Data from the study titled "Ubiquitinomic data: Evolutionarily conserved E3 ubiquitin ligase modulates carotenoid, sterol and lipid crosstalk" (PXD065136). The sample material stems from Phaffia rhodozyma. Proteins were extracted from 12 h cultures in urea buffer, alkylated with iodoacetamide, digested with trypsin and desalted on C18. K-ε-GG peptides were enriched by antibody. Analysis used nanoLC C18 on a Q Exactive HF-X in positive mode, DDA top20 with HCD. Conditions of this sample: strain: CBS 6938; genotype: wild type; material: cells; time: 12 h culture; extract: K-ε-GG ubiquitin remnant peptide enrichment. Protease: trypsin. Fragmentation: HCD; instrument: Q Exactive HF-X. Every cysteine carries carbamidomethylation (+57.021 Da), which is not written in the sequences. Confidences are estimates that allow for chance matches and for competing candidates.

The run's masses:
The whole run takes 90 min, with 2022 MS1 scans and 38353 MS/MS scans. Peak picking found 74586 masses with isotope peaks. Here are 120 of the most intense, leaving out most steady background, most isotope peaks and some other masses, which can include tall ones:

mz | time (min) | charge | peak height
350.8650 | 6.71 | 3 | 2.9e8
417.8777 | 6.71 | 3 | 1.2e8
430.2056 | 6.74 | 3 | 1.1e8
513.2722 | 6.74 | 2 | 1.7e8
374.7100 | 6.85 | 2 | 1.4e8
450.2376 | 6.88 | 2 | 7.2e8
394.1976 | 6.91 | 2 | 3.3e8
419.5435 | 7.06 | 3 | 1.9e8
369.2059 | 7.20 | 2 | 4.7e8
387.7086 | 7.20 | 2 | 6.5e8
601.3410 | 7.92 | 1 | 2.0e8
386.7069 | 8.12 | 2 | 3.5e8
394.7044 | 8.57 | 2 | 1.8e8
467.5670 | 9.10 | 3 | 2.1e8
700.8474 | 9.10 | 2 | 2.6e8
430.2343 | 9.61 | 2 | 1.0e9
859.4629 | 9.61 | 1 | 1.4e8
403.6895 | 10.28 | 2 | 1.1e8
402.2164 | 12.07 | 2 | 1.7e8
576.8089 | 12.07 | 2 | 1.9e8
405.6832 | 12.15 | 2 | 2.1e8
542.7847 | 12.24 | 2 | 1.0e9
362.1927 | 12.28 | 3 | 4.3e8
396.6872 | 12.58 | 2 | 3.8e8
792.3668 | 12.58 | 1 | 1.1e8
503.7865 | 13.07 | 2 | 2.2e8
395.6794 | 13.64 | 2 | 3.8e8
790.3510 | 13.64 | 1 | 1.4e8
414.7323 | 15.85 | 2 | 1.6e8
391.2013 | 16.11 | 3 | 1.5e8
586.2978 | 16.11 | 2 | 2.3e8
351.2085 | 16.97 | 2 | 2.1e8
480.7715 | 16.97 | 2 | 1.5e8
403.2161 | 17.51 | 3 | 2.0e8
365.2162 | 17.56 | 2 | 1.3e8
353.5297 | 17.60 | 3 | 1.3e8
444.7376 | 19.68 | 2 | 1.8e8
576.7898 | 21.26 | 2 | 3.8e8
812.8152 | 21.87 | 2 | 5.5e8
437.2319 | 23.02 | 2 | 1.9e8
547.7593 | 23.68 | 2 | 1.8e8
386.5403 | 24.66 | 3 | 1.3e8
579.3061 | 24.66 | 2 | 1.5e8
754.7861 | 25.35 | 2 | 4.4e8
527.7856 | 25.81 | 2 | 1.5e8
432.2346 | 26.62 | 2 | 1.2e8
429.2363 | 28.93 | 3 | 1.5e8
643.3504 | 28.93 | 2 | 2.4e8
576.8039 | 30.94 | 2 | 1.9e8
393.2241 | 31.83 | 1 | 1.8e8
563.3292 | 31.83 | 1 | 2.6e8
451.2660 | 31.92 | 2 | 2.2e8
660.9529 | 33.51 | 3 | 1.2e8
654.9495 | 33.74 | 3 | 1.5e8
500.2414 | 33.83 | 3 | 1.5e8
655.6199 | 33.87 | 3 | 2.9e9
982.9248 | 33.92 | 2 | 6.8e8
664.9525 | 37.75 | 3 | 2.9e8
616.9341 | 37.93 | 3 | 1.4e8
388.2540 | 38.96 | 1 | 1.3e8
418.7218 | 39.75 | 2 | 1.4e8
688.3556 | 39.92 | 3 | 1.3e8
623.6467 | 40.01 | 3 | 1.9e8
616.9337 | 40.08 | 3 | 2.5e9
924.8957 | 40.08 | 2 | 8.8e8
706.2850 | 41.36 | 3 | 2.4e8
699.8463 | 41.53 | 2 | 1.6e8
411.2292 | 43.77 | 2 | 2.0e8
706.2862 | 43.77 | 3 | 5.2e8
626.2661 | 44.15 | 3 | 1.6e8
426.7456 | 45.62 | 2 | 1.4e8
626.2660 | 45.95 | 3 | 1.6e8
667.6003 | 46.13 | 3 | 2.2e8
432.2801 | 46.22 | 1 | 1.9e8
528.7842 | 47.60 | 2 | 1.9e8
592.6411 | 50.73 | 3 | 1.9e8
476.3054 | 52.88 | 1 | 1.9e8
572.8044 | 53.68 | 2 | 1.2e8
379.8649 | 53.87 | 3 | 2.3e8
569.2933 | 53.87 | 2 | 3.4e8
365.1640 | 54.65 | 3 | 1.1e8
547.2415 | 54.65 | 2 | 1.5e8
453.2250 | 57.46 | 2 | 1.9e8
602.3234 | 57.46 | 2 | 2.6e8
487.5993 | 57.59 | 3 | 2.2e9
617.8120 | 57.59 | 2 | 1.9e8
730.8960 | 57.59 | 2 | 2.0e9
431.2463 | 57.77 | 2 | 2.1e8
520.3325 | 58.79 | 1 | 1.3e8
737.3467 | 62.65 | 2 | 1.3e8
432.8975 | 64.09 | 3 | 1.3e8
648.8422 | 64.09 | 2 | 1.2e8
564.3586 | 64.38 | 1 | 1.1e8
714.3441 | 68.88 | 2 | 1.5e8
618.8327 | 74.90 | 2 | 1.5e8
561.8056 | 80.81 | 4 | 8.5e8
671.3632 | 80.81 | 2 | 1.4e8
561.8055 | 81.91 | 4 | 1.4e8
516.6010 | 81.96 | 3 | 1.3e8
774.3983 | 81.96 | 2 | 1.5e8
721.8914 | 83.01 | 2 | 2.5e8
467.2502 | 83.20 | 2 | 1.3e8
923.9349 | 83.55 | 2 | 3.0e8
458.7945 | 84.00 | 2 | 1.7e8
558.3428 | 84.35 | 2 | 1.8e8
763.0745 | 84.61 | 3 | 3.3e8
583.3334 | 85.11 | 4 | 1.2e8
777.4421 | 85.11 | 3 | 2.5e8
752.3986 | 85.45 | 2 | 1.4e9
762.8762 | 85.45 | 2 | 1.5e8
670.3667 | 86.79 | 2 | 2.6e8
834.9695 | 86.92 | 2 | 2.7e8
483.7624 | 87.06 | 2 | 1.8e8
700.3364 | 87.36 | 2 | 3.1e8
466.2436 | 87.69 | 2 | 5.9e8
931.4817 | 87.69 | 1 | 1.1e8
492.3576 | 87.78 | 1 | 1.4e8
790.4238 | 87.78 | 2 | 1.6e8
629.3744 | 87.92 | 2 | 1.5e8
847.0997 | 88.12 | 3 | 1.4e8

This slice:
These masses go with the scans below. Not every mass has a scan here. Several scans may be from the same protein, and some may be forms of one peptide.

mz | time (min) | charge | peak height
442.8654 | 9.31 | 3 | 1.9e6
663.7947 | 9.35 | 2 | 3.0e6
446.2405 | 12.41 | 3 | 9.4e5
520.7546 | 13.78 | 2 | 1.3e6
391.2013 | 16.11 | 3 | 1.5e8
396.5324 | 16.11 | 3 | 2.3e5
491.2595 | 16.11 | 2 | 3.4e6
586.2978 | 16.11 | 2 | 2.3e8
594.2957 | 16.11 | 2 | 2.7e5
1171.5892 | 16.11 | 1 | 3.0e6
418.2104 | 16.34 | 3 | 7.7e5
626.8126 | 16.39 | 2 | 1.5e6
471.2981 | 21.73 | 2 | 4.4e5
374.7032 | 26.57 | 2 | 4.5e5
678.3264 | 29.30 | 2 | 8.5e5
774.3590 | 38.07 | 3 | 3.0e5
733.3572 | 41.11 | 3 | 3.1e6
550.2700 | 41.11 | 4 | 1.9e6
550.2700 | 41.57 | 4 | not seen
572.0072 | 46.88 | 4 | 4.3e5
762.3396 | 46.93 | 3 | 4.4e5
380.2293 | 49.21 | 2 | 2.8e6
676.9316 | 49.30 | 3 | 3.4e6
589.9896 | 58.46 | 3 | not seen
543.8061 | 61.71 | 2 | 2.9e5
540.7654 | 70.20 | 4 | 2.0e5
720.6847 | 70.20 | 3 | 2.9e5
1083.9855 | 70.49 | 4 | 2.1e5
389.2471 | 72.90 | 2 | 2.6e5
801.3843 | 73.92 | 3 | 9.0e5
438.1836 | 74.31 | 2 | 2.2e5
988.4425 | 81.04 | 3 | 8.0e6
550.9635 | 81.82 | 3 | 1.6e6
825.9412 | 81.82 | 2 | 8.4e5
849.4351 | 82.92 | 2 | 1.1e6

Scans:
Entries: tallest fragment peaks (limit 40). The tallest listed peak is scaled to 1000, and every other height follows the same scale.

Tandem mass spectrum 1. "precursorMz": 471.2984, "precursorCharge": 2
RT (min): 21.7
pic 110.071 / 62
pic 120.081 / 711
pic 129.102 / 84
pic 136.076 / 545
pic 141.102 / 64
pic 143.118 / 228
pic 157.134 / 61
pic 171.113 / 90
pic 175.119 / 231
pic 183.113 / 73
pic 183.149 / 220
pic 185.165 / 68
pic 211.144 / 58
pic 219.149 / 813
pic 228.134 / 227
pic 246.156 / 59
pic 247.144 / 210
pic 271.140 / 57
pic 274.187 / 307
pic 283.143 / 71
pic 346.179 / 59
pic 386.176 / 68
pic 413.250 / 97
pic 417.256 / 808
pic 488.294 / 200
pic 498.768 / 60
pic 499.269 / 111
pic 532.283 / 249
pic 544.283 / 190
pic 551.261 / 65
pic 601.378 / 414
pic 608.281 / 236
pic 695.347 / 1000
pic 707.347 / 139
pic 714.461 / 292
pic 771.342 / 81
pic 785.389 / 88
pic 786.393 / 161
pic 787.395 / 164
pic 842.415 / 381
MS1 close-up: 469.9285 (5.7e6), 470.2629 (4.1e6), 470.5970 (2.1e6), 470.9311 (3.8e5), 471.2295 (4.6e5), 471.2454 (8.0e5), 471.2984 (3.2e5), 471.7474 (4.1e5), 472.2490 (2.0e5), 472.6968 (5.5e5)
Peak assignments: y1 175.119, y2 246.156, y3 488.294, y4 601.378, y5 714.461, b3 228.134
Possible peptides:
1. GAVILK[GG]AR - 99%
From: Synaptic vesicle transporter SVOP and related transporters (Major facilitator superfamily) (A0A0F7SPV3, Phaffia rhodozyma)

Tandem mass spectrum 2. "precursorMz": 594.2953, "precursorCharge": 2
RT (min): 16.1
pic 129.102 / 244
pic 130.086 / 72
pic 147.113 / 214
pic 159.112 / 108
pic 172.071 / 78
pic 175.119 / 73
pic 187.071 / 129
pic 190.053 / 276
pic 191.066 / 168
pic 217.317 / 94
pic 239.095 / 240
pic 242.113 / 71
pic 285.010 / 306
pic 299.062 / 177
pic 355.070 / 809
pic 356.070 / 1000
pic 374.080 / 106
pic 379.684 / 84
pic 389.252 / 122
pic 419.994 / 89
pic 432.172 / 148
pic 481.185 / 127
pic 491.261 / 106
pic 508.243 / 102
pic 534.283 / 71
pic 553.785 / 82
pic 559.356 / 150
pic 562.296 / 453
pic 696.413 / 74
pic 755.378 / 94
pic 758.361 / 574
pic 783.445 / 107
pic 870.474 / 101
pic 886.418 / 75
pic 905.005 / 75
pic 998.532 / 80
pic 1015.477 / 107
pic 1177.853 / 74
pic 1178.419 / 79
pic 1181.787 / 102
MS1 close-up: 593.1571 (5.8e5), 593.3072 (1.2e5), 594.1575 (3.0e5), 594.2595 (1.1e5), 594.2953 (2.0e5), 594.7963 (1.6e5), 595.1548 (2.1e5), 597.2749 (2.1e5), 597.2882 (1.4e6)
Peak assignments: y1 147.113, y2 389.252, y4 559.356, y5 696.413, y6 783.445, y7 870.474, y8 998.532, b1 190.053, y1-H2O 129.102, y1-NH3 130.086, y8-NH3^2+ 491.261, precursor-CH4SO^2+ 562.296
Possible peptides:
1. [Acetyl]-M[Oxidation]QSSHGLK[GG]K - 99%
From: Synaptic vesicle transporter SVOP and related transporters (Major facilitator superfamily) (A0A0F7SPV3, Phaffia rhodozyma)

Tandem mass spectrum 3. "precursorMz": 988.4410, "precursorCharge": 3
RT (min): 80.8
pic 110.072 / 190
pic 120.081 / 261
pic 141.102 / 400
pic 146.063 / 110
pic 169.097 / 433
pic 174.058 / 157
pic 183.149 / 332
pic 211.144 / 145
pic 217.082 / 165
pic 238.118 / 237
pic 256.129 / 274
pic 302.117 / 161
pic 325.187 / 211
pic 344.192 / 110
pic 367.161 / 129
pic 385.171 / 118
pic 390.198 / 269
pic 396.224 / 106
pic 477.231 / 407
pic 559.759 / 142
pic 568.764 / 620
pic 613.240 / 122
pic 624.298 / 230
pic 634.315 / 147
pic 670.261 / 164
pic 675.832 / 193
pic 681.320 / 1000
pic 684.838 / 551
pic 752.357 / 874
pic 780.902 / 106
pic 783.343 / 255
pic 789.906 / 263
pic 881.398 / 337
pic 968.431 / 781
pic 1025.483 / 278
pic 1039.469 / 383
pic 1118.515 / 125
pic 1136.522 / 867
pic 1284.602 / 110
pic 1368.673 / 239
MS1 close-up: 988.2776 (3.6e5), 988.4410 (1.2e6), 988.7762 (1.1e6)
Peak assignments: y4 390.198, y5 477.231, y6 624.298, y7 681.320, y8 752.357, y9 881.398, y10 968.431, y11 1039.469, y12 1136.522, y12^2+ 568.764, y12-H2O 1118.515, y12-H2O^2+ 559.759, a2 217.082, AP-CO internal 141.102, AP internal 169.097, PAS-H2O internal 238.118, PAS internal 256.129, PASE internal 385.171, Imm-H 110.072, Imm-F 120.081
Possible peptides:
1. EDEHFENLDHSPTTTAPASEAGFSGGEK with an M+3 precursor - 90%
From: Synaptic vesicle transporter SVOP and related transporters (Major facilitator superfamily) (A0A0F7SPV3, Phaffia rhodozyma)

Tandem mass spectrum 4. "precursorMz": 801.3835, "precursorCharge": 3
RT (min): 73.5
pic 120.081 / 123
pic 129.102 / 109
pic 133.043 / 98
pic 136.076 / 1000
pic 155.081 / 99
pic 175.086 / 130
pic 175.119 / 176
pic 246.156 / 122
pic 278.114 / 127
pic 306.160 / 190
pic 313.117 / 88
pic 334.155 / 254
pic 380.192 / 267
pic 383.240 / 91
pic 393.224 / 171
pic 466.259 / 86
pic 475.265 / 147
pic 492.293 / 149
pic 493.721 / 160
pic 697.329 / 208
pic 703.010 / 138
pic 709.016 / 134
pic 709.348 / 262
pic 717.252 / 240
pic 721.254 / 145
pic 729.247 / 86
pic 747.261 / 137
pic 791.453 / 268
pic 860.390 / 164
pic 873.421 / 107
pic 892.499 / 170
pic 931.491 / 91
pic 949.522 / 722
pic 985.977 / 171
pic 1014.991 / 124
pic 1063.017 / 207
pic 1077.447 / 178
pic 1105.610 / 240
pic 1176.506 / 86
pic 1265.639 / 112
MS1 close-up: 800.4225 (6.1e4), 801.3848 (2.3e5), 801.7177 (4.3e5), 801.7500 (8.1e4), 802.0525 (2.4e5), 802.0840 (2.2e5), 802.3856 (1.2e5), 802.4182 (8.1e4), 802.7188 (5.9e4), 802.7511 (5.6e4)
Peak assignments: y1 175.119, y2 246.156, y3 393.224, y4 492.293, y6 791.453, y7 892.499, y8 949.522, y8^2+ 475.265, y10 1105.610, y11 1265.639, y15^2+ 873.421, y17^2+ 985.977, y19^2+ 1063.017, y19^3+ 709.016, b3 278.114, y8-H2O^2+ 466.259, PG internal 155.081, PGPQ internal 380.192, Imm-F 120.081, Imm-C(cam) 133.043, Imm-Y 136.076, y19^3+ M+1 709.348
Possible peptides:
1. GGYPGPQGPYYCGVGTGK[GG]VFAR - 99%
From: Glutamine synthetase (A0A0F7SVI4, Phaffia rhodozyma)

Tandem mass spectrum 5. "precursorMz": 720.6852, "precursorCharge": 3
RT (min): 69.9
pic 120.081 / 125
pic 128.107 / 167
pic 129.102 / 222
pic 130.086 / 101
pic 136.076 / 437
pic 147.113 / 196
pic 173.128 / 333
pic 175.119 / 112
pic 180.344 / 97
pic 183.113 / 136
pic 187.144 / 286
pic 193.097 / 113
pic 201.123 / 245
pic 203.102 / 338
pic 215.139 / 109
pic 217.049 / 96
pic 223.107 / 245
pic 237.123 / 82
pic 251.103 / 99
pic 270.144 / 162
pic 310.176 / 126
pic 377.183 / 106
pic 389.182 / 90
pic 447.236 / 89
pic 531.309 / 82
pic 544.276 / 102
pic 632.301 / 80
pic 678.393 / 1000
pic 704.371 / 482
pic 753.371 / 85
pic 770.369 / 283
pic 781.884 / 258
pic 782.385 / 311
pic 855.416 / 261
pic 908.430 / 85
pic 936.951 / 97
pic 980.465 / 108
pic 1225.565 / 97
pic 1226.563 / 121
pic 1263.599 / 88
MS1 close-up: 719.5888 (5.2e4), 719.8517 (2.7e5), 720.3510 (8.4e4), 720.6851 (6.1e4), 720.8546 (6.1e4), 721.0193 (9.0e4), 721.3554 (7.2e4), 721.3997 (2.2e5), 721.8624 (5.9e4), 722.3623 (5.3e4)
Peak assignments: y1 147.113, y2 310.176, y4 544.276, y6 770.369, y10 1263.599, y10^2+ 632.301, y11^2+ 753.371, y12^2+ 781.884, y13^2+ 855.416, y14^2+ 936.951, y15^2+ 980.465, b2 201.123, y1-H2O 129.102, y1-NH3 130.086, b2-H2O 183.113, b3-H2O 270.144, a2 173.128, SY-CO internal 223.107, SY internal 251.103, FGK[GG] internal 447.236, Imm-F 120.081, Imm-Y 136.076, y12^2+ M+1 782.385
Possible peptides:
1. VTSYFGK[GG]IQDHPESFYK - 99%
From: NEDD8-activating enzyme E1 catalytic subunit (A0A0F7SEI5, Phaffia rhodozyma)

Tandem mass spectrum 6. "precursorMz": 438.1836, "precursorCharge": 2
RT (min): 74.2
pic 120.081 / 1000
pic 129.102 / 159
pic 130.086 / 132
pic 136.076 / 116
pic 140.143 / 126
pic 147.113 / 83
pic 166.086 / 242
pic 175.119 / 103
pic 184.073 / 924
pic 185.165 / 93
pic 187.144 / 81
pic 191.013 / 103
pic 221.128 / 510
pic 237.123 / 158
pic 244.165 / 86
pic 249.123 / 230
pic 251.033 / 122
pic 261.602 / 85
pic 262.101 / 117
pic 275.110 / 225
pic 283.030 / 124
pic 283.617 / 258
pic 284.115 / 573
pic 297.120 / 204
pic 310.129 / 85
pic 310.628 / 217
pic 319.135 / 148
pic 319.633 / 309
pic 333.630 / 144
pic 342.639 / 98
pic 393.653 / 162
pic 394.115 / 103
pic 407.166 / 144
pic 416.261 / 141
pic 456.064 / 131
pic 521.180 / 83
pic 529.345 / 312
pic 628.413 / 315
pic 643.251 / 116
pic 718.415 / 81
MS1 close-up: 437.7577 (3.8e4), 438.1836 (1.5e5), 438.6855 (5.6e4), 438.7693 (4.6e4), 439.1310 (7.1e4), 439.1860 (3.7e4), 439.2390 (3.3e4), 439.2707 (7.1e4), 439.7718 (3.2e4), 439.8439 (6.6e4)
Peak assignments: no ion series assigned
Possible peptides: not identified

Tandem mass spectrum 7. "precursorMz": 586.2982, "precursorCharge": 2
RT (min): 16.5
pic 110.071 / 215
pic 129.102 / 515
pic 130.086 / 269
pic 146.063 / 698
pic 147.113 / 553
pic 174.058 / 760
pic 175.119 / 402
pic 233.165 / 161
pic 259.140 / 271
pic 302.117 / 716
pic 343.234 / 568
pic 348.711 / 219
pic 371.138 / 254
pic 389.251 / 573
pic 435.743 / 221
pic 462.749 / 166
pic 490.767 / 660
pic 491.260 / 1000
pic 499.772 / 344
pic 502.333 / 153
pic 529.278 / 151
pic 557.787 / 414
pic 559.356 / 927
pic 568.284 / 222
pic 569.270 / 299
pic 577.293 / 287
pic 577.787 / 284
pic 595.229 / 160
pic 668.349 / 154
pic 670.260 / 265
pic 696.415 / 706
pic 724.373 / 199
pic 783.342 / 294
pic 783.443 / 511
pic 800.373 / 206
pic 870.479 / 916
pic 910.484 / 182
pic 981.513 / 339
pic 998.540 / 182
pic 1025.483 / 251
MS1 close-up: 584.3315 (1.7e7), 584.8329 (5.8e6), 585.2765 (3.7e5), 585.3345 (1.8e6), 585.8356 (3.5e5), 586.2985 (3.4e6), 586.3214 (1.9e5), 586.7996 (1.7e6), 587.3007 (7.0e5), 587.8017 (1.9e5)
Against scan 2, the neutral mass is about 15.99 Da lighter. The peaks in common include scan 2's y1, y2, y4, y5, y6, y7 and y8. Moved by the same mass: that scan's b1 to 174.058.
Peak assignments: y1 147.113, y2 389.251, y3 502.333, y4 559.356, y5 696.415, y5^2+ 348.711, y6 783.443, y7 870.479, y7^2+ 435.743, y8 998.540, y8^2+ 499.772, b1 174.058, b2 302.117, b6 670.260, b7 783.342, b8 1025.483, y1-H2O 129.102, y1-NH3 130.086, y8-NH3 981.513, y8-H2O^2+ 490.767, y8-NH3^2+ 491.260, b3-H2O 371.138, b5-H2O 595.229, a1 146.063, precursor-H2O^2+ 577.293, precursor-NH3^2+ 577.787, Imm-H 110.071
Possible peptides:
1. [Acetyl]-MQSSHGLK[GG]K - 99%
From: Synaptic vesicle transporter SVOP and related transporters (Major facilitator superfamily) (A0A0F7SPV3, Phaffia rhodozyma)

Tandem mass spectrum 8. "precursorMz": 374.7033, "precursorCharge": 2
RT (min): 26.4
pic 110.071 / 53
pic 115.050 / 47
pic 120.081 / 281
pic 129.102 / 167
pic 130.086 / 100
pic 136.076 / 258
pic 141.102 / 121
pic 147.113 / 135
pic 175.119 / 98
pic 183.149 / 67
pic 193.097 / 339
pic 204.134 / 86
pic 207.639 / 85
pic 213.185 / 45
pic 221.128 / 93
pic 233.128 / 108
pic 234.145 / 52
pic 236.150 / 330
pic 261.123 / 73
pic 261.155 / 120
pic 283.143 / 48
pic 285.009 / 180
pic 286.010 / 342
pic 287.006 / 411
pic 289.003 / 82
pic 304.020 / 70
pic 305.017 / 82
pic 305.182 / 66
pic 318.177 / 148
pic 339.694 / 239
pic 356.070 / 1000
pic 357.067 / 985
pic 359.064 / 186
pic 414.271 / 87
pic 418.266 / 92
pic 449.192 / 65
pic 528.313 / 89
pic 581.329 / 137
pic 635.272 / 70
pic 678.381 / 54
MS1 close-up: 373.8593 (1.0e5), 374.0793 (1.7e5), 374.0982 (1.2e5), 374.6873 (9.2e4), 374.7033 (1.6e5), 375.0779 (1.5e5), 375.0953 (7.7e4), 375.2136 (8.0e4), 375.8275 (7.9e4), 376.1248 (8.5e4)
Peak assignments: no ion series assigned
Possible peptides: not identified

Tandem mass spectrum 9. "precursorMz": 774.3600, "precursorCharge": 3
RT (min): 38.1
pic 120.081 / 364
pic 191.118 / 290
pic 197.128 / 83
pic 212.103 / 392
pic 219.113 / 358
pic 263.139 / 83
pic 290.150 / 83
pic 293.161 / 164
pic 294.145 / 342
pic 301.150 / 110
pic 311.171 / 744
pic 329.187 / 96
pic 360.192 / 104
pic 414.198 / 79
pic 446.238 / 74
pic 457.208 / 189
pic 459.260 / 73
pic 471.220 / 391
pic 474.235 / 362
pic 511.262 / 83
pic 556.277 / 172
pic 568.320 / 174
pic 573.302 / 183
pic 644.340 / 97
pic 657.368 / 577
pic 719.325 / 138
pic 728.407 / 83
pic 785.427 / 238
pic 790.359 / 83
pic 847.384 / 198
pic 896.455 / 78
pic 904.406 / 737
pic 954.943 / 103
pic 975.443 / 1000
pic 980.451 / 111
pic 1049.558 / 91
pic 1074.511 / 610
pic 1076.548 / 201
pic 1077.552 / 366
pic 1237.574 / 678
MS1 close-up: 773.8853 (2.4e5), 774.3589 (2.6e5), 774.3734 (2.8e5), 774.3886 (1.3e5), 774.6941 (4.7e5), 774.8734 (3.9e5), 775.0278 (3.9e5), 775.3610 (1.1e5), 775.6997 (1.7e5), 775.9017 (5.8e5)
Peak assignments: y5 657.368, y5^2+ 329.187, y6 728.407, y7 785.427, b2 219.113, b3 290.150, y8-NH3 896.455, a2 191.118, PNGK[GG] internal 511.262, Imm-F 120.081
Possible peptides:
1. FAASNTGLSADEDEQGAPNGK[GG]K - 50%
2. FAASNTGLSADEDEQGAPNGKK[GG] - 10%
Localization is not certain.
From: Synaptic vesicle transporter SVOP and related transporters (Major facilitator superfamily) (A0A0F7SPV3, Phaffia rhodozyma), if the peptide is right

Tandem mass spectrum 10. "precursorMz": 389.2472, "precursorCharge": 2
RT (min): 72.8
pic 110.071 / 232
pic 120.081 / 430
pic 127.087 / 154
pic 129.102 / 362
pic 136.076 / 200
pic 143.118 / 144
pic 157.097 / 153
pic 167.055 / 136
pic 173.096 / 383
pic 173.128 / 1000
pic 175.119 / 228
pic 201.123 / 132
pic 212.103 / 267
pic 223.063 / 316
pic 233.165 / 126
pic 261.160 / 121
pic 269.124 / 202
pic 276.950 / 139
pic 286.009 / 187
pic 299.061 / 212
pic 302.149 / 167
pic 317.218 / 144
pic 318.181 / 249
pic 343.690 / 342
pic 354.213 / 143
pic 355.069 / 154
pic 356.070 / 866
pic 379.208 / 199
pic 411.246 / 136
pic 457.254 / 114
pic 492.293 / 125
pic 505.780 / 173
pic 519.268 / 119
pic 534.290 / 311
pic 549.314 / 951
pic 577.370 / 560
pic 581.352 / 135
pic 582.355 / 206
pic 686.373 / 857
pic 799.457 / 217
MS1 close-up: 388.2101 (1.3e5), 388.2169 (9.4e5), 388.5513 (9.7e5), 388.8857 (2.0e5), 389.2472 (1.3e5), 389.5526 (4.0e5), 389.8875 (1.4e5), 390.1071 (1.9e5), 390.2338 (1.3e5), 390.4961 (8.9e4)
Peak assignments: y3 317.218, y5 577.370, b2 201.123, y1-H2O 129.102, a2 173.128, FLG internal 318.181, Imm-F 120.081
Possible peptides:
1. SIFLGIK - 60%
From: RNase P/RNase MRP subunit POP5 (A0A0F7SYD2, Phaffia rhodozyma), if the peptide is right

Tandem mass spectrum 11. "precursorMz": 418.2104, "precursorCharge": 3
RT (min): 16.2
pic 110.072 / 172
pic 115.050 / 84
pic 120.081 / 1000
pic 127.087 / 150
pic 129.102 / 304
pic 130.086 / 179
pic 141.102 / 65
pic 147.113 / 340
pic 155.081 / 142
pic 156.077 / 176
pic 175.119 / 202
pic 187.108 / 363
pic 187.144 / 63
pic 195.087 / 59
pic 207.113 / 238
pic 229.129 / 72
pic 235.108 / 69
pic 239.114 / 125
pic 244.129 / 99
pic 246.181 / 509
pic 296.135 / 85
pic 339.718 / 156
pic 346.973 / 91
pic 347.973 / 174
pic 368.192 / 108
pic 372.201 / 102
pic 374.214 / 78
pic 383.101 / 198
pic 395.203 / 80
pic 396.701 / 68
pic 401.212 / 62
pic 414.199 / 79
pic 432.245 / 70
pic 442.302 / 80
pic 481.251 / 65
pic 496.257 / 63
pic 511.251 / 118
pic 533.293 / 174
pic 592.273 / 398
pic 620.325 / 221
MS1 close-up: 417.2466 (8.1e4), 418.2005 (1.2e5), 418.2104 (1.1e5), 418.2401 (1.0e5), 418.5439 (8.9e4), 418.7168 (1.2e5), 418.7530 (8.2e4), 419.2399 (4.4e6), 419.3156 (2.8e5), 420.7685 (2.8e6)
Peak assignments: y1 147.113, y2 246.181, y4 432.245, y5 533.293, y8^2+ 481.251, b2 235.108, y1-H2O 129.102, y1-NH3 130.086, a2 207.113, Imm-F 120.081
Possible peptides:
1. FSGGEK[GG]TADVK - 99%
From: Synaptic vesicle transporter SVOP and related transporters (Major facilitator superfamily) (A0A0F7SPV3, Phaffia rhodozyma)

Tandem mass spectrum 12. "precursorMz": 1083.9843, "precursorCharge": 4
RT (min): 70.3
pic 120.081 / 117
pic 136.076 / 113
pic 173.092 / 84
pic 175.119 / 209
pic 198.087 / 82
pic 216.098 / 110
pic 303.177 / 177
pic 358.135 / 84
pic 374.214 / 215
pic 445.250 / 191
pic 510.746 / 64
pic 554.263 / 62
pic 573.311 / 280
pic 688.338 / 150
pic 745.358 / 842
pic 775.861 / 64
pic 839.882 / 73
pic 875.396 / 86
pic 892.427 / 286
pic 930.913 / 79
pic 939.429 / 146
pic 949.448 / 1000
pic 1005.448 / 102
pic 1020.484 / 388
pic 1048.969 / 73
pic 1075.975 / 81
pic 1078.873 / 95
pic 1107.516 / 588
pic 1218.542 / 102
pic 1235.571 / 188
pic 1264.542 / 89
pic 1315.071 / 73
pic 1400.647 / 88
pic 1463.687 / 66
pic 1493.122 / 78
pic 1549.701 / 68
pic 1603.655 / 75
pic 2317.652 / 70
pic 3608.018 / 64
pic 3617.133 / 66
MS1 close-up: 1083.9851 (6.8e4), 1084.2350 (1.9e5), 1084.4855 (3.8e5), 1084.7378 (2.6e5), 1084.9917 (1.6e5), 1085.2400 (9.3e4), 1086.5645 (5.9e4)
Peak assignments: y1 175.119, y2 303.177, y3 374.214, y4 445.250, y5 573.311, y6 688.338, y7 745.358, y8 892.427, y9 949.448, y10 1020.484, y10^2+ 510.746, y11 1107.516, y11^2+ 554.263, y12 1235.571, y14 1463.687, b2 173.092, b12 1549.701, b13^2+ 839.882, b14^2+ 875.396, b15^2+ 939.429, b25^2+ 1493.122, y12-NH3 1218.542, b15-NH3^2+ 930.913, SQ-H2O internal 198.087, SQ internal 216.098, NQD internal 358.135, Imm-F 120.081, Imm-Y 136.076
Possible peptides:
1. ATYDDEK[GG]ENKQIEAQMSSQTDTNQDLQSAGFGDQAAQR - 60%
2. ATYDDEKENK[GG]QIEAQMSSQTDTNQDLQSAGFGDQAAQR - 40%
Localization is not certain.
From: Synaptic vesicle transporter SVOP and related transporters (Major facilitator superfamily) (A0A0F7SPV3, Phaffia rhodozyma)

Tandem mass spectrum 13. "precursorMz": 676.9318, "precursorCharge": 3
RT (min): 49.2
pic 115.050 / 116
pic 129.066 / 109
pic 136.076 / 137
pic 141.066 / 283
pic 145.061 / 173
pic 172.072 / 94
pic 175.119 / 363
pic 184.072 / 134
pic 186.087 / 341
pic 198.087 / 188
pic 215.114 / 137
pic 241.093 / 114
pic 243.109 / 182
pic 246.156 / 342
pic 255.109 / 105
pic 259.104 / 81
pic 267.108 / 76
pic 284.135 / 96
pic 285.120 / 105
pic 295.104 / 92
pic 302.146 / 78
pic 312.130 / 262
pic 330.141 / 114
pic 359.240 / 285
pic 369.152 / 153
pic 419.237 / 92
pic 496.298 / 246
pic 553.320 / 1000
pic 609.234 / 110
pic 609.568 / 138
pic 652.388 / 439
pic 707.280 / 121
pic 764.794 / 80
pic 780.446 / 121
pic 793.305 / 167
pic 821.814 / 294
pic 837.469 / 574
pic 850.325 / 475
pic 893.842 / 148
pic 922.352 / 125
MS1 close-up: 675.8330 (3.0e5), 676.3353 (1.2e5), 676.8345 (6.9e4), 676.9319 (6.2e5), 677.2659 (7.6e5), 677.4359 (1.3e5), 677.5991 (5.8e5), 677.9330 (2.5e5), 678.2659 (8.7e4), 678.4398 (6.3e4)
Peak assignments: no ion series assigned
Possible peptides: none found

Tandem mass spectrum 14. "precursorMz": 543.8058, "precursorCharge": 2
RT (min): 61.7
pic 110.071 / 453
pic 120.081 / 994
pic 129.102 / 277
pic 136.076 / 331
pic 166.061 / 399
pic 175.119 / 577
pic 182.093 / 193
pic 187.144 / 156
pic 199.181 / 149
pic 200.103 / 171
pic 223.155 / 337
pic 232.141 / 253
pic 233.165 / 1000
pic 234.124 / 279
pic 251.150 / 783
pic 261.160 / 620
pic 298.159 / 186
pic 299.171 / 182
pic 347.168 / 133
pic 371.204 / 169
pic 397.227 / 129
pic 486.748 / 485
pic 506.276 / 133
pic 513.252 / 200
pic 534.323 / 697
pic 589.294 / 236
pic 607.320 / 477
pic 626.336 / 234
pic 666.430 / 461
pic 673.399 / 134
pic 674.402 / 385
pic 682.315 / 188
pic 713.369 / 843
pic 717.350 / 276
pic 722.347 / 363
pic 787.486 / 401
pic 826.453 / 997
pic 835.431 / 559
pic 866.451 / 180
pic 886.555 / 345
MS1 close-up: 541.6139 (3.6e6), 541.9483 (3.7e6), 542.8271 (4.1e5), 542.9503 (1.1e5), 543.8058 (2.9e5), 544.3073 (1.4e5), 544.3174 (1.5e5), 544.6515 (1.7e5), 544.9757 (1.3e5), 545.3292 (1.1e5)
Peak assignments: y1 175.119, y4 513.252, y5 626.336, y6 713.369, y7 826.453, b2 261.160, a2 233.165, Imm-H 110.071, Imm-F 120.081
Possible peptides:
1. FLLSLNSHR - 99%
From: Uncharacterized protein (A0A0F7SM83, Phaffia rhodozyma)
Probably mixed in: IHIDTPFSR (2+, m/z 543.29): b2 251.150, y4 506.276, y5 607.320, y6 722.347, y7 835.431

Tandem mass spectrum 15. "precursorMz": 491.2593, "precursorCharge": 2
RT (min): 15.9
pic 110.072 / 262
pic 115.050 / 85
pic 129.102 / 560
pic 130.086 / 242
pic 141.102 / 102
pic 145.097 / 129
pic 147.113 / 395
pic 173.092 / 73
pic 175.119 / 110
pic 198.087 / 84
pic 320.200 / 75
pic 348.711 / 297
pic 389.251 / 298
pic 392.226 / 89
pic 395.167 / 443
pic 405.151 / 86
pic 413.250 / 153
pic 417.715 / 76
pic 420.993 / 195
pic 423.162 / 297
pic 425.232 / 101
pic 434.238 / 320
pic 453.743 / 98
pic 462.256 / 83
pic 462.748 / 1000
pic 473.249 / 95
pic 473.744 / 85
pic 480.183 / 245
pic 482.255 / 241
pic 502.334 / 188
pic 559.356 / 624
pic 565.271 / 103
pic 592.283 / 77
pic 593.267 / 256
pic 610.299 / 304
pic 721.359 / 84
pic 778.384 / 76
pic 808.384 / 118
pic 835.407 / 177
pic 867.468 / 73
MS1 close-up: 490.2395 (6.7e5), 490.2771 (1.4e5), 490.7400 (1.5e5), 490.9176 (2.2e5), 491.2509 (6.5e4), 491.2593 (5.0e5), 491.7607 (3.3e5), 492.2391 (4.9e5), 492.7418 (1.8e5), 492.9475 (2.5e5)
Against scan 7, the neutral mass is about 190.08 Da lighter. Shared peaks include scan 7's y1, y2, y3, y4 and y5^2+. Moved by the same mass: scan 7's b6 to 480.183 (b5 here), b7 to 593.267 (b6 here), b8 to 835.407 (b7 here).
Peak assignments: y1 147.113, y2 389.251, y3 502.334, y4 559.356, y5^2+ 348.711, y6^2+ 392.226, b4 423.162, b5 480.183, b6 593.267, b7 835.407, y1-H2O 129.102, y1-NH3 130.086, b4-H2O 405.151, a4 395.167, a6 565.271, precursor-H2O^2+ 482.255, GLK[GG] internal 413.250, Imm-H 110.072
Possible peptides:
1. [Gln->pyro-Glu]-QSSHGLK[GG]K - 99%
From: Synaptic vesicle transporter SVOP and related transporters (Major facilitator superfamily) (A0A0F7SPV3, Phaffia rhodozyma)

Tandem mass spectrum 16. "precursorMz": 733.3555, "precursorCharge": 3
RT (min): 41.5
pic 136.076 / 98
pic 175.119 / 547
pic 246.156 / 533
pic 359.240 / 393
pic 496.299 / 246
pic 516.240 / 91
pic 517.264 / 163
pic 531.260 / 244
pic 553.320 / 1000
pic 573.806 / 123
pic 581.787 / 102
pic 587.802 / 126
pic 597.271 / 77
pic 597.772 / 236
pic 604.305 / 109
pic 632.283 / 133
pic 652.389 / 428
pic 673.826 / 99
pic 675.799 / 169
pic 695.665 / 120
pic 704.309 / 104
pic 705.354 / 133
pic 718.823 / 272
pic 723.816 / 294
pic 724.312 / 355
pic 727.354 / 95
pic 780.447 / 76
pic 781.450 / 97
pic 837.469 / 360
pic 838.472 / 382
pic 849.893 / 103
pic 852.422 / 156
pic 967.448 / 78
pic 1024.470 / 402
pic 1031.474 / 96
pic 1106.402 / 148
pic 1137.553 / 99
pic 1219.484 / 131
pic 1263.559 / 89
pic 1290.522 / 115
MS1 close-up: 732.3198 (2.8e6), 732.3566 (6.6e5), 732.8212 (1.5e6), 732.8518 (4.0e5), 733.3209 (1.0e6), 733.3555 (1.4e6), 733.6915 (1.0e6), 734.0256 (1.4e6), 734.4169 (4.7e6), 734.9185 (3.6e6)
Peak assignments: y1 175.119, y6 604.305, y7 705.354, y8 852.422, y9 967.448, y10 1024.470, y11 1137.553, y16^2+ 849.893, y19^3+ 695.665, b9^2+ 531.260, b10^2+ 587.802, b12^2+ 673.826, precursor-H2O^3+ 727.354
Possible peptides:
1. LSGK[GG]HETGHIGDFTSGVADR - 90%
From: Glutamine synthetase (A0A0F7SVI4, Phaffia rhodozyma)

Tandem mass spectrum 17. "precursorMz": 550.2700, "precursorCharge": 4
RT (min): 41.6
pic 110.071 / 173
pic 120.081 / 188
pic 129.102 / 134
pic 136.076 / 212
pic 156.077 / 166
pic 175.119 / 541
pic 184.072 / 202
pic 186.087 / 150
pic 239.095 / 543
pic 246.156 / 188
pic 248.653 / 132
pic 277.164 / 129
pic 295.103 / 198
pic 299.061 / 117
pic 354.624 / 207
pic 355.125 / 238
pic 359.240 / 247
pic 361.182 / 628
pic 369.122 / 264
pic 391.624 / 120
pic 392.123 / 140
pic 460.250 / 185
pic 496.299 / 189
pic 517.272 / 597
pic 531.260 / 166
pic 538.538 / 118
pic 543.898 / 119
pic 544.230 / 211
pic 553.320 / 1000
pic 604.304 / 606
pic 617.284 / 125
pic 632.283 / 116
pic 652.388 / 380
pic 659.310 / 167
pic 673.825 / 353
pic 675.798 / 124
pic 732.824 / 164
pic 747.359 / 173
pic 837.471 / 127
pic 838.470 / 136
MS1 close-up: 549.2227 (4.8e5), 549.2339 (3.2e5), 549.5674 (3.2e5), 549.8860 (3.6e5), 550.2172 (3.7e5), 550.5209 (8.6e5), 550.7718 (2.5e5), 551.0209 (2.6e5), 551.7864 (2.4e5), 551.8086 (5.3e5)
Same neutral mass as scan 16, in a different charge state and at about the same time. The peaks in common include scan 16's b9^2+, b12^2+, y1 and y6.
Peak assignments: y1 175.119, y3 361.182, y4 460.250, y5 517.272, y6 604.304, b9^2+ 531.260, b12^2+ 673.825, b13^2+ 747.359, Imm-H 110.071, Imm-F 120.081
Possible peptides:
1. LSGK[GG]HETGHIGDFTSGVADR - 90%
From: Glutamine synthetase (A0A0F7SVI4, Phaffia rhodozyma)

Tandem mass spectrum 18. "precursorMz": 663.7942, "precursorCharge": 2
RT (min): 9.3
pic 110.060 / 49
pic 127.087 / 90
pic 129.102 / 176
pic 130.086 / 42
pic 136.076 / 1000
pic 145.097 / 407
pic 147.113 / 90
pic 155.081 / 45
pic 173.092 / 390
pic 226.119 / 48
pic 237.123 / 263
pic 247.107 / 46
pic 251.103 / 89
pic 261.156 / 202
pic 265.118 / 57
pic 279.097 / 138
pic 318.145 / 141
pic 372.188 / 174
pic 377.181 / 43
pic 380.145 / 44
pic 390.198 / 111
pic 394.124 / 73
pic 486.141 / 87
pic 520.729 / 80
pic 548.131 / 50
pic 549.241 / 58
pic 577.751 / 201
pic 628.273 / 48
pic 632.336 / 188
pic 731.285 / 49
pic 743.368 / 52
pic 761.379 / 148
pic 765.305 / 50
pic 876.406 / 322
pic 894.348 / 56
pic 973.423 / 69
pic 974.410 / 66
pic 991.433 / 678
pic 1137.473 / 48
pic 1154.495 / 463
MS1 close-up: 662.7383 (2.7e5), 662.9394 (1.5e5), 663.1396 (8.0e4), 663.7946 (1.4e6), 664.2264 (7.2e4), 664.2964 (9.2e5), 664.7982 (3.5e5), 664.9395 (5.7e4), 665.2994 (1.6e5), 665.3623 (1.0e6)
Peak assignments: y1 147.113, y2 261.156, y3 390.198, y4 632.336, y5 761.379, y6 876.406, y7 991.433, y8 1154.495, y8^2+ 577.751, y9^2+ 628.273, b2 173.092, y1-H2O 129.102, y1-NH3 130.086, y3-H2O 372.188, y5-H2O 743.368, y7-H2O 973.423, y7-NH3 974.410, y8-NH3 1137.473, b2-H2O 155.081, b3-H2O 318.145, a2 145.097, TY-CO internal 237.123, TY-H2O internal 247.107, YD-CO internal 251.103, TY internal 265.118, YD internal 279.097, TYD internal 380.145, YDD internal 394.124, Imm-Y 136.076
Possible peptides:
1. ATYDDEK[GG]ENK - 99%
From: Synaptic vesicle transporter SVOP and related transporters (Major facilitator superfamily) (A0A0F7SPV3, Phaffia rhodozyma)

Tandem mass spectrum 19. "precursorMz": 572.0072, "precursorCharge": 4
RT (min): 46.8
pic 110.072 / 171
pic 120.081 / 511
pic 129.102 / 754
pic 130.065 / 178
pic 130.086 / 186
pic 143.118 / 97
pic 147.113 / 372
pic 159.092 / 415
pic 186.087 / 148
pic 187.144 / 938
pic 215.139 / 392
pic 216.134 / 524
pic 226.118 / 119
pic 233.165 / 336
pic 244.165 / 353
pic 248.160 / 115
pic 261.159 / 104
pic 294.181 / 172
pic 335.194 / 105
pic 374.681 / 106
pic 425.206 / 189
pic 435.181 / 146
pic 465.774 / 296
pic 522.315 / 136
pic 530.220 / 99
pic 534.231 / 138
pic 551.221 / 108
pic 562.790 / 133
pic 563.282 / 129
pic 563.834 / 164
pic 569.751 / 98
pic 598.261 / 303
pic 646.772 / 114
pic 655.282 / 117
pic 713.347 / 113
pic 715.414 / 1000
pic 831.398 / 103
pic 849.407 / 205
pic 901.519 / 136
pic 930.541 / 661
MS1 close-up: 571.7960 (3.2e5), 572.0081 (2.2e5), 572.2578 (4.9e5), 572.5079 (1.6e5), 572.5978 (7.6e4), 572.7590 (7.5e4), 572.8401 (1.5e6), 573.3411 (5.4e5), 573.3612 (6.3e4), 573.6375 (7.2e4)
Peak assignments: y1 147.113, y2 248.160, y3 335.194, y6 713.347, y9^2+ 534.231, y10^2+ 569.751, y11^2+ 598.261, y12^2+ 655.282, b2 261.159, y1-H2O 129.102, y1-NH3 130.086, y12-NH3^2+ 646.772, a2 233.165, GAG internal 186.087, K[GG]DGD internal 530.220, Imm-H 110.072, Imm-F 120.081
Possible peptides:
1. IFK[GG]DGDWNGAGCHTNYSTK - 99%
From: Glutamine synthetase (A0A0F7SVI4, Phaffia rhodozyma)

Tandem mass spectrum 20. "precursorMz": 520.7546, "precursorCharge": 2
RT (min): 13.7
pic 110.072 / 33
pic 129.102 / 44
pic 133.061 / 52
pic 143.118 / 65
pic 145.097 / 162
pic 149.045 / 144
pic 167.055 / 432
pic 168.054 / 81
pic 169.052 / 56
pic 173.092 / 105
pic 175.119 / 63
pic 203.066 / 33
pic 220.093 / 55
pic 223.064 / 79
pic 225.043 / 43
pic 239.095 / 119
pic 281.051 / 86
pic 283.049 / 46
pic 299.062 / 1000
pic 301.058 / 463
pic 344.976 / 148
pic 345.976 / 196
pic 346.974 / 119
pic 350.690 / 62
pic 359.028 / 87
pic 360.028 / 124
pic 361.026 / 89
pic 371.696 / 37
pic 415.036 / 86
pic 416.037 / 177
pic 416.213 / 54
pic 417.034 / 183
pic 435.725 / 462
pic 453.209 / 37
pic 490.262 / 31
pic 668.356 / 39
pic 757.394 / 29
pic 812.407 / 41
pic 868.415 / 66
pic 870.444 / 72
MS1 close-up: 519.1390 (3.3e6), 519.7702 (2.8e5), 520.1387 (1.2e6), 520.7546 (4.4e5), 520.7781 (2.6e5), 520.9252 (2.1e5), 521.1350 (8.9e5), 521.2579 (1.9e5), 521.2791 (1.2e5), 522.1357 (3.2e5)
Peak assignments: y1 133.061, y2 220.093, y4 416.213, y8 868.415, b2 173.092, y2-NH3 203.066, a2 145.097, Imm-H 110.072
Possible peptides:
1. TATVDHPVSN - 55%
From: Glutamine synthetase (A0A0F7SVI4, Phaffia rhodozyma), if the peptide is right

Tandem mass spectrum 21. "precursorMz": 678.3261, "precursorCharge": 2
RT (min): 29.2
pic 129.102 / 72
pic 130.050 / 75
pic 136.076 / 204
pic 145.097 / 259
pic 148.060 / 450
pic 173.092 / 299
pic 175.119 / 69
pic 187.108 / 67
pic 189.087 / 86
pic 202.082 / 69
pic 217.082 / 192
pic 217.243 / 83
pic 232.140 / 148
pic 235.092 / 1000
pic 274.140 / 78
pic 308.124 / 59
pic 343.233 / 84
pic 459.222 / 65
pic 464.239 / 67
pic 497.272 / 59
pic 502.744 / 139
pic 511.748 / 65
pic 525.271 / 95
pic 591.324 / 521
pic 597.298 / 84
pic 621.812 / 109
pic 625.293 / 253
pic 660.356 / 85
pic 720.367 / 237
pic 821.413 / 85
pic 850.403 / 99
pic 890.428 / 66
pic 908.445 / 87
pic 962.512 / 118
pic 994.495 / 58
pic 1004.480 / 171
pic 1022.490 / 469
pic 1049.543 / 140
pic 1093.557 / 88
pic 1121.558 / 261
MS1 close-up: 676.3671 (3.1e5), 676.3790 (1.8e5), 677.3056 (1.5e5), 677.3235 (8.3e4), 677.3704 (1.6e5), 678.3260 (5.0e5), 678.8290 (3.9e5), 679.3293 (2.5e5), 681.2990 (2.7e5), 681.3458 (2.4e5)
Peak assignments: y1 148.060, y2 235.092, b2 173.092, b3 274.140, b6 625.293, b8 821.413, b9 908.445, b10 1022.490, b10^2+ 511.748, b11 1121.558, y1-H2O 130.050, y2-H2O 217.082, y8-H2O 850.403, b9-H2O 890.428, b10-H2O 1004.480, b10-H2O^2+ 502.744, a2 145.097, a6 597.298, a10 994.495, a11 1093.557, VS internal 187.108, SN internal 202.082, PVSNV internal 497.272
Possible peptides:
1. TATVDHPVSNVSE - 99%
From: Glutamine synthetase (A0A0F7SVI4, Phaffia rhodozyma)

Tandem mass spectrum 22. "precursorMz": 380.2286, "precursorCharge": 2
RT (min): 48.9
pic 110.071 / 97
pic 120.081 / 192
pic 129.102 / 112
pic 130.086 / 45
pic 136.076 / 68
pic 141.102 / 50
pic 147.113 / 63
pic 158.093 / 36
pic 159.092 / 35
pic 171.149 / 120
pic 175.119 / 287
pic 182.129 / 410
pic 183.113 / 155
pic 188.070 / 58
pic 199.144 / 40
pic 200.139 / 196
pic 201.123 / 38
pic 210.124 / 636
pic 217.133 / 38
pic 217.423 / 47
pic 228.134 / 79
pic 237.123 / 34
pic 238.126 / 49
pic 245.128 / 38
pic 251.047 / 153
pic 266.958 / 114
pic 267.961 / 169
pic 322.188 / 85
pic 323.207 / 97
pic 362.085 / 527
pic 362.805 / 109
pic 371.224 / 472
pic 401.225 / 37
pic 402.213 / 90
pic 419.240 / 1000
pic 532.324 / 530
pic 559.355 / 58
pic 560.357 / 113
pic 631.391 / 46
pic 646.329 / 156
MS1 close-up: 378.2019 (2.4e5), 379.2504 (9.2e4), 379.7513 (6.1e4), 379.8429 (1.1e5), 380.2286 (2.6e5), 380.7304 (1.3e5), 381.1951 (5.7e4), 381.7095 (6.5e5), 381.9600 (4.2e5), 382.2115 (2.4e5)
Peak assignments: no ion series assigned
Possible peptides: no confident match

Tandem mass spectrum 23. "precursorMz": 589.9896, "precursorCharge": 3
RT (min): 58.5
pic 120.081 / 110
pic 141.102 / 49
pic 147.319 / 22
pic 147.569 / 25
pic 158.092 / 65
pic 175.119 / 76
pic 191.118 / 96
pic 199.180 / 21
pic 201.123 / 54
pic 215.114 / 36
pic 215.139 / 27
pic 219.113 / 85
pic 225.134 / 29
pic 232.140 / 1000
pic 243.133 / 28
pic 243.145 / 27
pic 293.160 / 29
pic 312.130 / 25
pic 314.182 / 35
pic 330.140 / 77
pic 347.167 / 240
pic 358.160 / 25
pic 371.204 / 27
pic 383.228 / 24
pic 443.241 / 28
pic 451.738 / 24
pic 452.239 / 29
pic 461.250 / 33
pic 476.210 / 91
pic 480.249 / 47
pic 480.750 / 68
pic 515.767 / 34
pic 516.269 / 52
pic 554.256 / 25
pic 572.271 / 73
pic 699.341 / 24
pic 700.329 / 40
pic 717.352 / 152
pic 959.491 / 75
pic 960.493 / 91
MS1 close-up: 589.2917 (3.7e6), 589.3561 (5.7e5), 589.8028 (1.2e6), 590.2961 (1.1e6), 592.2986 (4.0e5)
Peak assignments: no ion series assigned
Possible peptides: none found

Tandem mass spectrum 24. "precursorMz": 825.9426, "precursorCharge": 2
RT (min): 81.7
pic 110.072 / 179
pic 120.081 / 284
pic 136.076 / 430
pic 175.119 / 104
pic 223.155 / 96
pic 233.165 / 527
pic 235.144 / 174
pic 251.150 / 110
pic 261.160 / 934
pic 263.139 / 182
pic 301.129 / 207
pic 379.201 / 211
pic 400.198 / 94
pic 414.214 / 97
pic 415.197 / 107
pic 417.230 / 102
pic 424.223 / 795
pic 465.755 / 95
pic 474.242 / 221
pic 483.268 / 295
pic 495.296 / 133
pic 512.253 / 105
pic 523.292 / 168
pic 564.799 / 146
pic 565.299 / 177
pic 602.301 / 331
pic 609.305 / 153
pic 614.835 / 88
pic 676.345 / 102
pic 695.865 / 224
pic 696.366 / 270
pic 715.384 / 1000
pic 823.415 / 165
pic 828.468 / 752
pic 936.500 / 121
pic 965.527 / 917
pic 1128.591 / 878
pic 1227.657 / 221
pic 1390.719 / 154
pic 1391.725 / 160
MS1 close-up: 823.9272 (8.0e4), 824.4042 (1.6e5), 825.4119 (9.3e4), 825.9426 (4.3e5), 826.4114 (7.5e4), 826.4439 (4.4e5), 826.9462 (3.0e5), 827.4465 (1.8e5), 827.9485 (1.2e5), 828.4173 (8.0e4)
Peak assignments: y1 175.119, y4 474.242, y5 602.301, y6 715.384, y7 828.468, y8 965.527, y8^2+ 483.268, y9 1128.591, y9^2+ 564.799, y10 1227.657, y11 1390.719, y11^2+ 695.865, b2 261.160, b3 424.223, b4 523.292, b6 823.415, b7 936.500, a2 233.165, a4 495.296, HI-CO internal 223.155, YV-CO internal 235.144, HI internal 251.150, YV internal 263.139, YH internal 301.129, VYH internal 400.198, YHI internal 414.214, Imm-H 110.072, Imm-F 120.081, Imm-Y 136.076, y9^2+ M+1 565.299, y11^2+ M+1 696.366, y11 M+1 1391.725
Possible peptides:
1. FLYVYHIIQANNR - 99%
From: RNA polymerase I transcription factor (A0A0F7SSN4, Phaffia rhodozyma)

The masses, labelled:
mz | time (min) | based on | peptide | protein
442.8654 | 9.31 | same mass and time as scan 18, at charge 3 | ATYDDEK[GG]ENK | Synaptic vesicle transporter SVOP and related transporters (Major facilitator superfamily) (A0A0F7SPV3)
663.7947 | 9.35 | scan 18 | ATYDDEK[GG]ENK | Synaptic vesicle transporter SVOP and related transporters (Major facilitator superfamily) (A0A0F7SPV3)
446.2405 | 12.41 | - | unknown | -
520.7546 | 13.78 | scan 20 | TATVDHPVSN (uncertain) | Glutamine synthetase (A0A0F7SVI4), if the peptide is right
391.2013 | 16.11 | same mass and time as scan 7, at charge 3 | [Acetyl]-MQSSHGLK[GG]K | Synaptic vesicle transporter SVOP and related transporters (Major facilitator superfamily) (A0A0F7SPV3)
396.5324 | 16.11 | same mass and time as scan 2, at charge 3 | [Acetyl]-M[Oxidation]QSSHGLK[GG]K | Synaptic vesicle transporter SVOP and related transporters (Major facilitator superfamily) (A0A0F7SPV3)
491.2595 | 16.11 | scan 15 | [Gln->pyro-Glu]-QSSHGLK[GG]K | Synaptic vesicle transporter SVOP and related transporters (Major facilitator superfamily) (A0A0F7SPV3)
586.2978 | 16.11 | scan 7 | [Acetyl]-MQSSHGLK[GG]K | Synaptic vesicle transporter SVOP and related transporters (Major facilitator superfamily) (A0A0F7SPV3)
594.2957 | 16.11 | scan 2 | [Acetyl]-M[Oxidation]QSSHGLK[GG]K | Synaptic vesicle transporter SVOP and related transporters (Major facilitator superfamily) (A0A0F7SPV3)
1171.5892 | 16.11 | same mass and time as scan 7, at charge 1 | [Acetyl]-MQSSHGLK[GG]K | Synaptic vesicle transporter SVOP and related transporters (Major facilitator superfamily) (A0A0F7SPV3)
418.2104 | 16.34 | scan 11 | FSGGEK[GG]TADVK | Synaptic vesicle transporter SVOP and related transporters (Major facilitator superfamily) (A0A0F7SPV3)
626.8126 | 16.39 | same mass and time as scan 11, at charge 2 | FSGGEK[GG]TADVK | Synaptic vesicle transporter SVOP and related transporters (Major facilitator superfamily) (A0A0F7SPV3)
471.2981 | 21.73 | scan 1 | GAVILK[GG]AR | Synaptic vesicle transporter SVOP and related transporters (Major facilitator superfamily) (A0A0F7SPV3)
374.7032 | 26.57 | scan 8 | unknown | -
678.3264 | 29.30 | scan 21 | TATVDHPVSNVSE | Glutamine synthetase (A0A0F7SVI4)
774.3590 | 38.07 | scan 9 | FAASNTGLSADEDEQGAPNGK[GG]K (uncertain) | Synaptic vesicle transporter SVOP and related transporters (Major facilitator superfamily) (A0A0F7SPV3), if the peptide is right
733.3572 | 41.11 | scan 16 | LSGK[GG]HETGHIGDFTSGVADR | Glutamine synthetase (A0A0F7SVI4)
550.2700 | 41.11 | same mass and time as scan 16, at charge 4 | LSGK[GG]HETGHIGDFTSGVADR | Glutamine synthetase (A0A0F7SVI4)
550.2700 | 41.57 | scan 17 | LSGK[GG]HETGHIGDFTSGVADR | Glutamine synthetase (A0A0F7SVI4)
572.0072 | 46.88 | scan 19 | IFK[GG]DGDWNGAGCHTNYSTK | Glutamine synthetase (A0A0F7SVI4)
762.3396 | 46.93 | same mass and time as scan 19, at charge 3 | IFK[GG]DGDWNGAGCHTNYSTK | Glutamine synthetase (A0A0F7SVI4)
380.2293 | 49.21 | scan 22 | unknown | -
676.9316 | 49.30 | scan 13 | unknown | -
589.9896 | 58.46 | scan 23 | unknown | -
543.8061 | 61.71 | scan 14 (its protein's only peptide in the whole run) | FLLSLNSHR | Uncharacterized protein (A0A0F7SM83) (rests on one peptide)
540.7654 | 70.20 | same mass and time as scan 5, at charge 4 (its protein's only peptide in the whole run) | VTSYFGK[GG]IQDHPESFYK | NEDD8-activating enzyme E1 catalytic subunit (A0A0F7SEI5) (rests on one peptide)
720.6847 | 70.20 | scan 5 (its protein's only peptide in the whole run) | VTSYFGK[GG]IQDHPESFYK | NEDD8-activating enzyme E1 catalytic subunit (A0A0F7SEI5) (rests on one peptide)
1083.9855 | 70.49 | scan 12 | ATYDDEK[GG]ENKQIEAQMSSQTDTNQDLQSAGFGDQAAQR (site uncertain) | Synaptic vesicle transporter SVOP and related transporters (Major facilitator superfamily) (A0A0F7SPV3)
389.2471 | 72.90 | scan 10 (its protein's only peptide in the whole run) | SIFLGIK (uncertain) | RNase P/RNase MRP subunit POP5 (A0A0F7SYD2), if the peptide is right (rests on one peptide)
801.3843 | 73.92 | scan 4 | GGYPGPQGPYYCGVGTGK[GG]VFAR | Glutamine synthetase (A0A0F7SVI4)
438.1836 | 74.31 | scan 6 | unknown | -
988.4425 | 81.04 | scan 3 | EDEHFENLDHSPTTTAPASEAGFSGGEK with an M+3 precursor | Synaptic vesicle transporter SVOP and related transporters (Major facilitator superfamily) (A0A0F7SPV3)
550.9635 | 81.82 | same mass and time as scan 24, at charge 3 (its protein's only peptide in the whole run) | FLYVYHIIQANNR | RNA polymerase I transcription factor (A0A0F7SSN4) (rests on one peptide)
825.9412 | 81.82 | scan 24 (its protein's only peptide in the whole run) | FLYVYHIIQANNR | RNA polymerase I transcription factor (A0A0F7SSN4) (rests on one peptide)
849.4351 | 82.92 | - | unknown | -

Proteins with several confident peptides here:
- Scans 1, 2, 3, 7, 11, 12, 15 and 18: 7 peptides of Synaptic vesicle transporter SVOP and related transporters (Major facilitator superfamily) (A0A0F7SPV3, Phaffia rhodozyma). These scans cover residues 1-9, 24-56, 264-271 and 545-582 of its 583 residues. Scan 9 may belong here too.
- Scans 4, 16, 17, 19 and 21: 4 peptides of Glutamine synthetase (A0A0F7SVI4, Phaffia rhodozyma). These scans cover residues 43-55, 151-172, 241-259 and 296-315 of its 357 residues. Scan 20 may belong here too.